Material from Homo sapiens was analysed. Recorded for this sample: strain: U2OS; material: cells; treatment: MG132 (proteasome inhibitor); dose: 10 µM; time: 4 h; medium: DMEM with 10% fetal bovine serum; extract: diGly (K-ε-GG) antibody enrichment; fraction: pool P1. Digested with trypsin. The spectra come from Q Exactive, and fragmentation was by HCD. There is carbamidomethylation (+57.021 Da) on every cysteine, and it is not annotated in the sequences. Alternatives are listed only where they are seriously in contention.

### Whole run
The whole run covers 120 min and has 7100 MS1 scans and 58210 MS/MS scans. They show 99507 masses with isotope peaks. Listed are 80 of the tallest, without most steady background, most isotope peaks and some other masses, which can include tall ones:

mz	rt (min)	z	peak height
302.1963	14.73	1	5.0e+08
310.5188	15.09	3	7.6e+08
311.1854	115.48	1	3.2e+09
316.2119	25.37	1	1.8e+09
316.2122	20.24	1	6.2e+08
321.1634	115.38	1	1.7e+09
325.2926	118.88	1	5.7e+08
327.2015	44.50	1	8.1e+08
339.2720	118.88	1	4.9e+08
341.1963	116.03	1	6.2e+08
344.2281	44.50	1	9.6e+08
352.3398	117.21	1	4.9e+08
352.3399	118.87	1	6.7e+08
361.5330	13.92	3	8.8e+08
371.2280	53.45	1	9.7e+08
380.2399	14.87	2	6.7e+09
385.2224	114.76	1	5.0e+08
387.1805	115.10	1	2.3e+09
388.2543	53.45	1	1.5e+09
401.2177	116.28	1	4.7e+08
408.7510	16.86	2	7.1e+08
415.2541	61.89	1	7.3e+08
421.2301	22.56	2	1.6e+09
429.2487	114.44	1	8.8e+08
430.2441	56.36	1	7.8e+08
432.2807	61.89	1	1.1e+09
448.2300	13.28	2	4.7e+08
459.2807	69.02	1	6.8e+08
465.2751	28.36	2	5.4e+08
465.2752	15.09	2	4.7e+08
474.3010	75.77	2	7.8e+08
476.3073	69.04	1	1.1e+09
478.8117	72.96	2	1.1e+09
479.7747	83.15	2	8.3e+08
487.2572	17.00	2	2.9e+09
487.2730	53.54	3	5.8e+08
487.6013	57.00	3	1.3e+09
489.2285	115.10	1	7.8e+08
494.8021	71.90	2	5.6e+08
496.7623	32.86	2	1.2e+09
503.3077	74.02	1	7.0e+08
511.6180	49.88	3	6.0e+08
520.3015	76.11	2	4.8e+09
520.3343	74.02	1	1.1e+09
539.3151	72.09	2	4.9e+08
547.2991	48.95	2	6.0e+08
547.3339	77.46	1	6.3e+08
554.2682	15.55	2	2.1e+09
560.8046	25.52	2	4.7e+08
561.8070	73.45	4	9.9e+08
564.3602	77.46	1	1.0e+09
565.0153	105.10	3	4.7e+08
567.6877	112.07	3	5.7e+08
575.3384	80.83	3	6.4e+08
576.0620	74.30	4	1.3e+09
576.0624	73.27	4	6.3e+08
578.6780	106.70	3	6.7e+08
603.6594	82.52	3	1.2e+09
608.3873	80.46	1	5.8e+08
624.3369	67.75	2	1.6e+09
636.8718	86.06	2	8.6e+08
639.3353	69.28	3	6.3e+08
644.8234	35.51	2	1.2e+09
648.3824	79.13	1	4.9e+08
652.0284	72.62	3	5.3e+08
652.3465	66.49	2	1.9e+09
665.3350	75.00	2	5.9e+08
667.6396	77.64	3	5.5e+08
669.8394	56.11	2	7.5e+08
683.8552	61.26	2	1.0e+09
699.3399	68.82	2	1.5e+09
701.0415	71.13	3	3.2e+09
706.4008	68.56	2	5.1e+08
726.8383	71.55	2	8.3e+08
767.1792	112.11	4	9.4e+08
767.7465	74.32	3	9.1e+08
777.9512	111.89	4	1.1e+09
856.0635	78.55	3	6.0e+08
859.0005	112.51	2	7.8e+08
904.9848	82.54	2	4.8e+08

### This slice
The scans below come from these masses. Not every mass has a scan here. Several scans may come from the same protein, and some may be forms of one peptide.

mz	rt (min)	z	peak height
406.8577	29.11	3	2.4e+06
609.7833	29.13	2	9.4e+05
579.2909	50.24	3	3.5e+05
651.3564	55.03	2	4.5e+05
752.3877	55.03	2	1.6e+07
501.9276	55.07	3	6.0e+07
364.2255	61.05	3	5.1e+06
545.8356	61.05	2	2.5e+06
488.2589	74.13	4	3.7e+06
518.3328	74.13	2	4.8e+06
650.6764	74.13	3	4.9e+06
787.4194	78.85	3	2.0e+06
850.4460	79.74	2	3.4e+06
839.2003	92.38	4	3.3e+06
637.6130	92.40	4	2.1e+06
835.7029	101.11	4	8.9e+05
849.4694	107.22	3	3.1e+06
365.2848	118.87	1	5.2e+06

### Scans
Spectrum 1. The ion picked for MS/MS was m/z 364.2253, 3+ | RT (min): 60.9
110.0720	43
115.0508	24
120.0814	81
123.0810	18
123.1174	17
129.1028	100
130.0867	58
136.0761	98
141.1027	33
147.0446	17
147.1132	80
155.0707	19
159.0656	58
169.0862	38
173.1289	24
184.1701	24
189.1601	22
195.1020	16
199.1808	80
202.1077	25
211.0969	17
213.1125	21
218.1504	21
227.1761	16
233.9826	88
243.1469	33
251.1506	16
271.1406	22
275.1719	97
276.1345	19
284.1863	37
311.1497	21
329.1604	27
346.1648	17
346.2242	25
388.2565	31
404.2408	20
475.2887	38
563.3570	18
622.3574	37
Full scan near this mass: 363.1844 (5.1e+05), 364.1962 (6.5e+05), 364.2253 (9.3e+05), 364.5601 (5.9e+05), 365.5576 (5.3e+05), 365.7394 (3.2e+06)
Annotation: y1 = 147.11, y2 = 218.15, y3 = 275.17, y4 = 388.26, y5 = 475.29, y6 = 622.36, b2 = 227.18, y1-H2O = 129.10, y1-NH3 = 130.09, a2 = 199.18, imm F = 120.08
Matches:
  LLK[GG]FSIGAK	99%
Source protein: ATPase family gene 2 protein homolog A (AFG2A, Q8NB90)

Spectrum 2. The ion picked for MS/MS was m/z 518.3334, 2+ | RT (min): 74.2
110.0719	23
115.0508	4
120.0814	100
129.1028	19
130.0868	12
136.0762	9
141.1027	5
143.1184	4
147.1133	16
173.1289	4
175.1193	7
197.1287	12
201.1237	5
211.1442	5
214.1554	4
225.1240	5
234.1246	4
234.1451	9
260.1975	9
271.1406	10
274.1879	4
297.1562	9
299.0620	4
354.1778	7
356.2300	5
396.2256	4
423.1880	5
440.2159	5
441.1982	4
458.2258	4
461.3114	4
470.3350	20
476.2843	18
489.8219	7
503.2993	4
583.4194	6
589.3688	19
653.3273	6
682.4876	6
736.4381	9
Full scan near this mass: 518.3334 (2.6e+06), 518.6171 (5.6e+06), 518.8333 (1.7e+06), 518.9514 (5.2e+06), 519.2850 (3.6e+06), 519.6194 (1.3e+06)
Annotation: y1 = 147.11, y2 = 260.20, y4 = 470.34, y5 = 583.42, y6 = 682.49, b2 = 354.18, y1-H2O = 129.10, y1-NH3 = 130.09
Matches:
  [Gln->pyro-Glu]-QK[GG]VLPLLK	99%
Source protein: Nonsense-mediated mRNA decay factor SMG8 (SMG8, Q8ND04)

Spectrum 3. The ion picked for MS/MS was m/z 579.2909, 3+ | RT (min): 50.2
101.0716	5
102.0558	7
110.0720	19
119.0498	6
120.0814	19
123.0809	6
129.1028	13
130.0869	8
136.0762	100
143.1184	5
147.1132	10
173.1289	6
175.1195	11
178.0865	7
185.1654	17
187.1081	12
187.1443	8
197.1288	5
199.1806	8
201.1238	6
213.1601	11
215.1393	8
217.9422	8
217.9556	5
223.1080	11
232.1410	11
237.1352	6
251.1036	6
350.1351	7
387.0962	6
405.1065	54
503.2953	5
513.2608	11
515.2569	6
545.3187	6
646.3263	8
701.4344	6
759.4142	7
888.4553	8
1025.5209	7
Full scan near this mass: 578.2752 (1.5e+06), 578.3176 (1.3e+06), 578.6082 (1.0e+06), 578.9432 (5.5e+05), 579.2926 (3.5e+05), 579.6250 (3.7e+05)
Annotation: y1 = 175.12, y2 = 232.14, y5 = 646.33, y6 = 759.41, y7 = 888.46, y8 = 1025.52, y8^2+ = 513.26, b2 = 251.10, a2 = 223.11, internal-VH = 237.14, internal-SDF = 350.14, imm E = 102.06, imm H = 110.07, imm F = 120.08, imm Y = 136.08
Matches:
  YSDFVVHEIGK[GG]DGR	90%
Source protein: Pseudouridylate synthase 7 homolog (PUS7, Q96PZ0)

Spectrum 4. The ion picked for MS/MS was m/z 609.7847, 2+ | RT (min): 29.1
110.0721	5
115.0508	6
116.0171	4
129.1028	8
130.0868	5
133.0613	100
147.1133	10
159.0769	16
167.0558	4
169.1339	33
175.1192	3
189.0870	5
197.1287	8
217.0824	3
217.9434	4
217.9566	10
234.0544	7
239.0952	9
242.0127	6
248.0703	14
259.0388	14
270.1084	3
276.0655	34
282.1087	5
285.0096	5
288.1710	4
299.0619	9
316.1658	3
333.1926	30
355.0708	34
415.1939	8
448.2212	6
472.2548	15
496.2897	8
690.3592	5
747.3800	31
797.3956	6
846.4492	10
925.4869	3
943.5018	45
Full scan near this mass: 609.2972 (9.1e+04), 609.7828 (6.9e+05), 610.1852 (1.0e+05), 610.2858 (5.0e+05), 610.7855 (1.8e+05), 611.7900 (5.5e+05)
Annotation: y1 = 147.11, y2 = 333.19, y3 = 448.22, y4 = 690.36, y5 = 747.38, y6 = 846.45, y7 = 943.50, y7^2+ = 472.25, b2 = 276.07, y1-H2O = 129.10, y1-NH3 = 130.09, y2-NH3 = 316.17, y7-H2O = 925.49, a2 = 248.07, internal-GK[GG]D = 415.19, internal-PVGK[GG] = 496.29, internal-PVGK[GG]DW = 797.40
Matches:
  DCPVGK[GG]DWK	99%
Source protein: Nonsense-mediated mRNA decay factor SMG8 (SMG8, Q8ND04)

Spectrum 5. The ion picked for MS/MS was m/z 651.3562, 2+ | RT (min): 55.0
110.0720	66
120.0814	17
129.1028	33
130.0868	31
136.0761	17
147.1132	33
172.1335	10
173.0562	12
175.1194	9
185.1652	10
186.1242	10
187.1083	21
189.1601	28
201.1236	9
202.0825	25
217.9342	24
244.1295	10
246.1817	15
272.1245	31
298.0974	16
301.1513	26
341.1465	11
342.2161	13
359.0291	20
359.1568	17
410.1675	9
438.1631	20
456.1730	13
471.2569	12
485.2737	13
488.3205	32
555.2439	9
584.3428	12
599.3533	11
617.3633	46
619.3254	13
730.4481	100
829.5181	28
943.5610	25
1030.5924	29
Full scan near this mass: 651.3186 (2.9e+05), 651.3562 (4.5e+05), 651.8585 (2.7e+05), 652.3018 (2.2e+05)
Annotation: y1 = 147.11, y2 = 246.18, y3 = 488.32, y4 = 617.36, y5 = 730.45, y6 = 829.52, y7 = 943.56, y8 = 1030.59, b2 = 173.06, b3 = 272.12, b4 = 359.16, y1-H2O = 129.10, y1-NH3 = 130.09, y4-H2O = 599.35, b4-H2O = 341.15, b5-NH3 = 456.17, b6-NH3 = 555.24, a3 = 244.13, internal-VS = 187.11, internal-SN = 202.08, internal-VSN = 301.15, internal-K[GG]V = 342.22, internal-EK[GG]V = 471.26, internal-IEK[GG] = 485.27, internal-VIEK[GG] = 584.34
Matches:
  GDVSNVIEK[GG]VK	99%
Source protein: Rho-related BTB domain-containing protein 3 (RHOBTB3, O94955)

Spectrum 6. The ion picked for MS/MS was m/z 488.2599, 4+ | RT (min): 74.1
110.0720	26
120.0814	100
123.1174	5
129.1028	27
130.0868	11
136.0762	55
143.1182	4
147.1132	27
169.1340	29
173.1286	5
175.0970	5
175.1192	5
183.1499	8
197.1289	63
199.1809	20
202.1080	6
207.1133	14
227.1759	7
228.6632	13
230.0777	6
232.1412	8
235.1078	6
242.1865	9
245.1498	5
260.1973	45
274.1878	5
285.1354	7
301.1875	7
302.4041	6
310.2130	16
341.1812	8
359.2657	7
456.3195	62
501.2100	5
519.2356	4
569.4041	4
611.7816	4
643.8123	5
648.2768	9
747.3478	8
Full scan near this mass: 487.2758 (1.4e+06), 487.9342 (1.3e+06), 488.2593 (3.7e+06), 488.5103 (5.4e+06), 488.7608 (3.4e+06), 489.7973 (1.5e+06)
Annotation: y1 = 147.11, y2 = 260.20, y3 = 359.27, y4 = 456.32, y4^2+ = 228.66, y5 = 569.40, b2 = 235.11, b4 = 519.24, b5 = 648.28, b6 = 747.35, y1-H2O = 129.10, y1-NH3 = 130.09, y2-H2O = 242.19, a2 = 207.11, internal-PV-CO = 169.13, internal-PV = 197.13, internal-DN = 230.08, internal-FH = 285.14, internal-IPV = 310.21, internal-SFHE = 501.21, imm H = 110.07, imm F = 120.08, imm Y = 136.08
Matches:
  FSFHEVK[GG]DNYIPVIK	99%
Source protein: Rho-related BTB domain-containing protein 3 (RHOBTB3, O94955)

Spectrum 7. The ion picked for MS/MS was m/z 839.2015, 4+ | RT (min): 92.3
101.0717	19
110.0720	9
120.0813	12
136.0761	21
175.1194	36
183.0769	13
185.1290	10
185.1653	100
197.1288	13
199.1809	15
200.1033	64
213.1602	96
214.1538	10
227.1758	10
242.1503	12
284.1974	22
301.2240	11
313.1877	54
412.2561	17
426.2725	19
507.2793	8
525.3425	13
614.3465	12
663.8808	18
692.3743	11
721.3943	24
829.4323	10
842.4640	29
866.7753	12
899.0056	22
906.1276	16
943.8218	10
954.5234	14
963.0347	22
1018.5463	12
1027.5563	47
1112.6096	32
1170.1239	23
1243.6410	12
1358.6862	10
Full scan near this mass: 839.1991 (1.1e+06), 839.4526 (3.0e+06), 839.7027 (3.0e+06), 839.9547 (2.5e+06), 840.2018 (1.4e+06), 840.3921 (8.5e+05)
Annotation: y1 = 175.12, y7 = 829.43, y9^2+ = 507.28, y11^2+ = 614.35, y12^2+ = 663.88, y13^2+ = 721.39, y14^2+ = 842.46, y15^2+ = 899.01, y16^2+ = 963.03, y17^2+ = 1027.56, y19^2+ = 1112.61, y20^2+ = 1170.12, y21^2+ = 1243.64, y23^2+ = 1358.69, y23^3+ = 906.13, y24^3+ = 943.82, b2 = 213.16, b3 = 284.20, b4 = 412.26, b5 = 525.34, y16-NH3^2+ = 954.52, y17-H2O^2+ = 1018.55, a2 = 185.17, internal-LA = 185.13, internal-LL-CO = 199.18, internal-AQ = 200.10, internal-QL-CO = 214.15, internal-LL = 227.18, internal-QL = 242.15, internal-LAQ = 313.19, internal-LAQL = 426.27, imm Q = 101.07
Matches:
  VLAQLLTEM[Oxidation]DGIEQLK[GG]DVTILAATNRPDR	99%
Source protein: ATPase family gene 2 protein homolog A (AFG2A, Q8NB90)

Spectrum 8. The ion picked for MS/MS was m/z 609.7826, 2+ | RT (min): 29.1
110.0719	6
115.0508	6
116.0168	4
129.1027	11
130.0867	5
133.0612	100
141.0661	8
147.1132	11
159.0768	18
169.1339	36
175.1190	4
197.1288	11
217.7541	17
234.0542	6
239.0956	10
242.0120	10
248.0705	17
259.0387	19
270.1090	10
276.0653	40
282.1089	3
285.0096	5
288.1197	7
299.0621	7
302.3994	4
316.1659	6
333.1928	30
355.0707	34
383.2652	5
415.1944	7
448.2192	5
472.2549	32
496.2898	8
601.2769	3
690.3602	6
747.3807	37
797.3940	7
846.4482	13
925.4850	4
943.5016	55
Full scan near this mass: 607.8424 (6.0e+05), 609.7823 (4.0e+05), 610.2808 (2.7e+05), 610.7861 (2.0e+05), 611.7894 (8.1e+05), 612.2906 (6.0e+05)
Same precursor as scan 4 and at about the same time. Recurring here: that scan's y1, y2, y3, y4, y5, y6, y7 and y7^2+.
Annotation: y1 = 147.11, y2 = 333.19, y3 = 448.22, y4 = 690.36, y5 = 747.38, y6 = 846.45, y7 = 943.50, y7^2+ = 472.25, b2 = 276.07, y1-H2O = 129.10, y1-NH3 = 130.09, y2-NH3 = 316.17, y7-H2O = 925.49, a2 = 248.07, internal-PV-CO = 169.13, internal-PV = 197.13, internal-GK[GG]D = 415.19, internal-PVGK[GG] = 496.29, internal-GK[GG]DW = 601.28, internal-PVGK[GG]DW = 797.39
Matches:
  DCPVGK[GG]DWK	99%
Source protein: Nonsense-mediated mRNA decay factor SMG8 (SMG8, Q8ND04)

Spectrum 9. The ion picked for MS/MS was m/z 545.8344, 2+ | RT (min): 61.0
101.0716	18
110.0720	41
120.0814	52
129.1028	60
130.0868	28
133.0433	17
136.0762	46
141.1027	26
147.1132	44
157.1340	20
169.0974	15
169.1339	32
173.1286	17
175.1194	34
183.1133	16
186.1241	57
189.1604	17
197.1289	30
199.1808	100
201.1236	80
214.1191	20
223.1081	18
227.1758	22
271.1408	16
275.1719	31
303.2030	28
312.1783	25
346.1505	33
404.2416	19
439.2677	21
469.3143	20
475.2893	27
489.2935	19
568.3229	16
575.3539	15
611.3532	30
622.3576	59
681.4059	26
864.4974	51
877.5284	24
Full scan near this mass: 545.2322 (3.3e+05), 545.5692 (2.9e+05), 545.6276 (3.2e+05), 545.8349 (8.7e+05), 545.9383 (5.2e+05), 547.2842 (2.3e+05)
The same neutral mass as scan 1, in a different charge state and at about the same time. The peaks in common include scan 1's b2, y1, y3, y5 and y6.
Annotation: y1 = 147.11, y3 = 275.17, y5 = 475.29, y6 = 622.36, y7 = 864.50, y8^2+ = 489.29, b2 = 227.18, b3 = 469.31, y1-H2O = 129.10, y1-NH3 = 130.09, y2-NH3 = 201.12, a2 = 199.18, imm F = 120.08
Matches:
  LLK[GG]FSIGAK	99%
Source protein: ATPase family gene 2 protein homolog A (AFG2A, Q8NB90)

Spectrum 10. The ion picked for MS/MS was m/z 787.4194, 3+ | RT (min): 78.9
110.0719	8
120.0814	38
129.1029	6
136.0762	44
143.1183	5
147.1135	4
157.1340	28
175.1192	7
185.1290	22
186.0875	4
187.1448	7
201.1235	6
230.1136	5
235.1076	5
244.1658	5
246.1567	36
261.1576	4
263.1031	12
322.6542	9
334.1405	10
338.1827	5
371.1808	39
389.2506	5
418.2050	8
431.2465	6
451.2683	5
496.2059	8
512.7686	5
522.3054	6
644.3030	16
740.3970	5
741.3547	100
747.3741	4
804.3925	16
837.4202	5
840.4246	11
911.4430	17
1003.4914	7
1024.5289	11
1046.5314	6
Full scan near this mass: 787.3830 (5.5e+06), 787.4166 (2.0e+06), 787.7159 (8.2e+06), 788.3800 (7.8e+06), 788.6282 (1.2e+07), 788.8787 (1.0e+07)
Annotation: y1 = 147.11, y2 = 261.16, y6 = 747.37, y7 = 804.39, y8 = 1046.53, b2 = 185.13, y1-H2O = 129.10, y7-CH4SO = 740.40, a2 = 157.13, imm F = 120.08
Matches:
  ALANESGLNFLAIK[GG]GPELM[Oxidation]NK	90%
Source protein: ATPase family gene 2 protein homolog A (AFG2A, Q8NB90)
Likely also present: SIHLACTAGIFDAYVPPEGDAR/3 at m/z 787.38, with y1 = 175.12, b2 = 201.12, y2 = 246.16, b3 = 338.18, y4 = 418.21, b4 = 451.27, b5 = 522.31, y6 = 644.30, y7 = 741.35, y8 = 840.42, b9 = 911.44, y9 = 1003.49, b10 = 1024.53

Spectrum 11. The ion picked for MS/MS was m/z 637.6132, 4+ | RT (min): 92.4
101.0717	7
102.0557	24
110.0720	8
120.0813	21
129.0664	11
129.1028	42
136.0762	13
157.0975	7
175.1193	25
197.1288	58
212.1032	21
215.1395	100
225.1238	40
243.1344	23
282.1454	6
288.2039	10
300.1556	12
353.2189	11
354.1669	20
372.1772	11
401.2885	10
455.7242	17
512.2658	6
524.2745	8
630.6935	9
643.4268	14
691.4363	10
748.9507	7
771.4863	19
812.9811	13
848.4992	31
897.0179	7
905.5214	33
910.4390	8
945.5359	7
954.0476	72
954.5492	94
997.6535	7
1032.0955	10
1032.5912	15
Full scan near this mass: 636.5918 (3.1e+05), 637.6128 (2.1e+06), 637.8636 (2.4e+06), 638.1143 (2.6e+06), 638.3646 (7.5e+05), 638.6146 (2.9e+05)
Annotation: y1 = 175.12, y2 = 288.20, y3 = 401.29, y4 = 643.43, y5 = 771.49, y7 = 997.65, y10^2+ = 691.44, y11^2+ = 748.95, y12^2+ = 812.98, y13^2+ = 848.50, y14^2+ = 905.52, y15^2+ = 954.05, y17^2+ = 1032.10, b2 = 243.13, b3 = 372.18, y15-NH3^2+ = 945.54, b2-H2O = 225.12, b3-H2O = 354.17, b5-H2O = 524.27, a1 = 102.06, a2 = 215.14, internal-GV-CO = 129.10, internal-GV = 157.10, internal-VP = 197.13, internal-PN = 212.10, internal-EIG-H2O = 282.15, internal-EIG = 300.16, imm Q = 101.07, y15^2+ isotope = 954.55, y17^2+ isotope = 1032.59
Matches:
  EIEIGVPNAQDRLDILQK[GG]LLR	99%
Source protein: ATPase family gene 2 protein homolog A (AFG2A, Q8NB90)

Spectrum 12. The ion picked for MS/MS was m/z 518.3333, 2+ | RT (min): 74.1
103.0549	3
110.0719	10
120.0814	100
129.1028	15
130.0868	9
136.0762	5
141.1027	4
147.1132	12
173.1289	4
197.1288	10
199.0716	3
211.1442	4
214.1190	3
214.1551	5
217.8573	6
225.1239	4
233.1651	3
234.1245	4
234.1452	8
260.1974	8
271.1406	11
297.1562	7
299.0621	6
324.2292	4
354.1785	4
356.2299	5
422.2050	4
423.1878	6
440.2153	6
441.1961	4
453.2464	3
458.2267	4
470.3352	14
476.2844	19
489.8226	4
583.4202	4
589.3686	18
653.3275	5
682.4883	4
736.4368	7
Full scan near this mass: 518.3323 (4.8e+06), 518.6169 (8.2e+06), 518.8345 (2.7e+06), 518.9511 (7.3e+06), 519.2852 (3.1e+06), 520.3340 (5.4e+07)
The same precursor as scan 2 and at about the same time. The peaks in common include that scan's b2, y1, y2, y4, y5 and y6.
Annotation: y1 = 147.11, y2 = 260.20, y4 = 470.34, y5 = 583.42, y6 = 682.49, b2 = 354.18, b3 = 453.25, y1-H2O = 129.10, y1-NH3 = 130.09
Matches:
  [Gln->pyro-Glu]-QK[GG]VLPLLK	99%
Source protein: Nonsense-mediated mRNA decay factor SMG8 (SMG8, Q8ND04)

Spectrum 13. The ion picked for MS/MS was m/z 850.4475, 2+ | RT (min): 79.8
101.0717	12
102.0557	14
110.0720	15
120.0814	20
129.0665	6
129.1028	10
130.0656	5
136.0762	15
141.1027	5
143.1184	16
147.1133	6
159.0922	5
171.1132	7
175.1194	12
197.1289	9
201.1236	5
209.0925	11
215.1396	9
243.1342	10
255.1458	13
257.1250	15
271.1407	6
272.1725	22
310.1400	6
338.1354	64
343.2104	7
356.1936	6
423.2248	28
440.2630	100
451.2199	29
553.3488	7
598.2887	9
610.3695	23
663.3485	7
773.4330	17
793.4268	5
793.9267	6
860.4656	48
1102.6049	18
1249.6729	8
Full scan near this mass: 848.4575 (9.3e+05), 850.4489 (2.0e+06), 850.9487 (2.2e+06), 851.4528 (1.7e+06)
Annotation: y1 = 175.12, y2 = 272.17, y3 = 343.21, y4 = 440.26, y5 = 553.35, y6 = 610.37, y7 = 773.43, y8 = 860.47, y9 = 1102.60, y10 = 1249.67, b2 = 209.09, b3 = 338.14, b4 = 451.22, b5 = 598.29, y2-NH3 = 255.15, a3 = 310.14, a4 = 423.22, internal-GI-CO = 143.12, internal-GI = 171.11, internal-EL-CO = 215.14, internal-EL = 243.13, imm Q = 101.07, imm E = 102.06, imm F = 120.08, imm Y = 136.08
Matches:
  [Gln->pyro-Glu]-QPELFK[GG]SYGIPAPR	99%
Source protein: ATPase family gene 2 protein homolog A (AFG2A, Q8NB90)

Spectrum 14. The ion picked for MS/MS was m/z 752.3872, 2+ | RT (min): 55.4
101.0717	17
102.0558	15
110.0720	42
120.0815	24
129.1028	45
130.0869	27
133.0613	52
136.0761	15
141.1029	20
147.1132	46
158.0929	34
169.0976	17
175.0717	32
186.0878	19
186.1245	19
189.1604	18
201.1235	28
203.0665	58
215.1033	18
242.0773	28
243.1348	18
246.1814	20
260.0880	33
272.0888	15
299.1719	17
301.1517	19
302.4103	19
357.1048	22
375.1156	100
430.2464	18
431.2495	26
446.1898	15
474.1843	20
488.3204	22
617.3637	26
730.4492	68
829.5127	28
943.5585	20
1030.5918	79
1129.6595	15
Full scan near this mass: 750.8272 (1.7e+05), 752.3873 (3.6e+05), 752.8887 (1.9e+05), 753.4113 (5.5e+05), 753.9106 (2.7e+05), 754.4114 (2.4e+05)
Relative to scan 5, this peptide measures about 202.06 Da heavier. The two peak together, so the shorter may have broken off the longer in the ion source. Recurring here: scan 5's y1, y2, y3, y4, y5, y6, y7 and y8. Shifted by that mass: scan 5's b2 to 375.12 (b4 here), b3 to 474.18 (b5 here).
Annotation: y1 = 147.11, y2 = 246.18, y3 = 488.32, y4 = 617.36, y5 = 730.45, y6 = 829.51, y7 = 943.56, y8 = 1030.59, y9 = 1129.66, b2 = 203.07, b3 = 260.09, b4 = 375.12, b5 = 474.18, y1-H2O = 129.10, y1-NH3 = 130.09, b3-H2O = 242.08, b4-H2O = 357.10, a2 = 175.07, a5 = 446.19, internal-DV = 215.10, internal-IE = 243.13, internal-VSN = 301.15, imm E = 102.06
Matches:
  DSGDVSNVIEK[GG]VK	99%
Source protein: Rho-related BTB domain-containing protein 3 (RHOBTB3, O94955)

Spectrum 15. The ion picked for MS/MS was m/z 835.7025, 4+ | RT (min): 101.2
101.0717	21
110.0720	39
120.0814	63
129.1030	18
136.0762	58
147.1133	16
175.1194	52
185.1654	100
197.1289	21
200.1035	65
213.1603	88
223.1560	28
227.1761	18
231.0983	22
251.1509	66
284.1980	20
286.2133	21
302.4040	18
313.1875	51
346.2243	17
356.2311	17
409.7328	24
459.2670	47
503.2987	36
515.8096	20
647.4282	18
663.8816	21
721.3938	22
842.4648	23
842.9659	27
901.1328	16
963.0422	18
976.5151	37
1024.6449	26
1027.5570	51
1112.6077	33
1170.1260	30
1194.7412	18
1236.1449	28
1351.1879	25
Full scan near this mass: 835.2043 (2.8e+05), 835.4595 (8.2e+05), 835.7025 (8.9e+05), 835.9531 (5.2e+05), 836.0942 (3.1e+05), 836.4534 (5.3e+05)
Annotation: y1 = 175.12, y12^2+ = 663.88, y13^2+ = 721.39, y14^2+ = 842.46, y16^2+ = 963.04, y17^2+ = 1027.56, y19^2+ = 1112.61, y20^2+ = 1170.13, b2 = 213.16, b3 = 284.20, a2 = 185.17, internal-LAQ = 313.19, imm Q = 101.07, y14^2+ isotope = 842.97
Matches:
  VLAQLLTEMDGIEQLK[GG]DVTILAATNRPDR selected as M+2	90%
Source protein: ATPase family gene 2 protein homolog A (AFG2A, Q8NB90)

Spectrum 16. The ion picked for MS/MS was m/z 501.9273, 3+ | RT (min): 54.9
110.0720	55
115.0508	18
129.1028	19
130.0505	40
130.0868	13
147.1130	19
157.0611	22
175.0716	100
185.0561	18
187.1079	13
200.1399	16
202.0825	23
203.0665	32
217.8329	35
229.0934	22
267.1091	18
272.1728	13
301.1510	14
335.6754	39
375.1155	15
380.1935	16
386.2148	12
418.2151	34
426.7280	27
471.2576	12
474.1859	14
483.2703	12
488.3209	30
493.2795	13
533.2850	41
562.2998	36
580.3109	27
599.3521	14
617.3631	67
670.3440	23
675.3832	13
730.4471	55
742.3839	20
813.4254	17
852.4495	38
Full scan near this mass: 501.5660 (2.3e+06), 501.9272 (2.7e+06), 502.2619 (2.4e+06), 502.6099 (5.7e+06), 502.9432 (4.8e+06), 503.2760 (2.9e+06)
Same neutral mass as scan 14, in a different charge state. Recurring here: that scan's b2, b4, b5, y1, y3, y4 and y5.
Annotation: y1 = 147.11, y3 = 488.32, y4 = 617.36, y5 = 730.45, b2 = 203.07, b4 = 375.12, b5 = 474.19, y1-H2O = 129.10, y1-NH3 = 130.09, y4-H2O = 599.35, b2-H2O = 185.06, a2 = 175.07, internal-VSN = 301.15, internal-EK[GG]V = 471.26
Matches:
  DSGDVSNVIEK[GG]VK	99%
Source protein: Rho-related BTB domain-containing protein 3 (RHOBTB3, O94955)
Likely also present: HELLSLASSNHLGK/3 at m/z 502.61, with b2 = 267.11, b3 = 380.19, b4 = 493.28, b5 = 580.31, y7 = 742.38, y8 = 813.43

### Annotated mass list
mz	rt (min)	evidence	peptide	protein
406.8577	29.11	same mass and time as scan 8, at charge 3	DCPVGK[GG]DWK	SMG8
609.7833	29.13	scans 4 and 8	DCPVGK[GG]DWK	SMG8
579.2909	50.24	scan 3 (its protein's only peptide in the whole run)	YSDFVVHEIGK[GG]DGR	PUS7 (rests on one peptide)
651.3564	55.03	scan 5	GDVSNVIEK[GG]VK	RHOBTB3
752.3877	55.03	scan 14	DSGDVSNVIEK[GG]VK	RHOBTB3
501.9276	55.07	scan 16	DSGDVSNVIEK[GG]VK	RHOBTB3
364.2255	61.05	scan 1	LLK[GG]FSIGAK	AFG2A
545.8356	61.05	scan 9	LLK[GG]FSIGAK	AFG2A
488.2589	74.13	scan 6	FSFHEVK[GG]DNYIPVIK	RHOBTB3
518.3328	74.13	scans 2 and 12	[Gln->pyro-Glu]-QK[GG]VLPLLK	SMG8
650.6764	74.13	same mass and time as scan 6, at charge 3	FSFHEVK[GG]DNYIPVIK	RHOBTB3
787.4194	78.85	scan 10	ALANESGLNFLAIK[GG]GPELM[Oxidation]NK	AFG2A
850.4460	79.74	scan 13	[Gln->pyro-Glu]-QPELFK[GG]SYGIPAPR	AFG2A
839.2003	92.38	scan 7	VLAQLLTEM[Oxidation]DGIEQLK[GG]DVTILAATNRPDR	AFG2A
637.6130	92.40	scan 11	EIEIGVPNAQDRLDILQK[GG]LLR	AFG2A
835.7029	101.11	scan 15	VLAQLLTEMDGIEQLK[GG]DVTILAATNRPDR selected as M+2	AFG2A
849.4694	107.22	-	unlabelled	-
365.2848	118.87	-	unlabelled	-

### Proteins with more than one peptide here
- Scans 1, 7, 9, 10, 11, 13 and 15: 5 peptides of ATPase family gene 2 protein homolog A (AFG2A, Q8NB90). These scans cover residues 309-317, 375-388, 518-538, 680-700 and 749-777 of its 893 residues.
- Scans 2, 4, 8 and 12: 2 peptides of Nonsense-mediated mRNA decay factor SMG8 (SMG8, Q8ND04). These scans cover residues 235-242 and 247-255 of its 991 residues.
- Scans 5, 6, 14 and 16: 3 peptides of Rho-related BTB domain-containing protein 3 (RHOBTB3, O94955). These scans cover residues 106-120 and 367-379 of its 611 residues.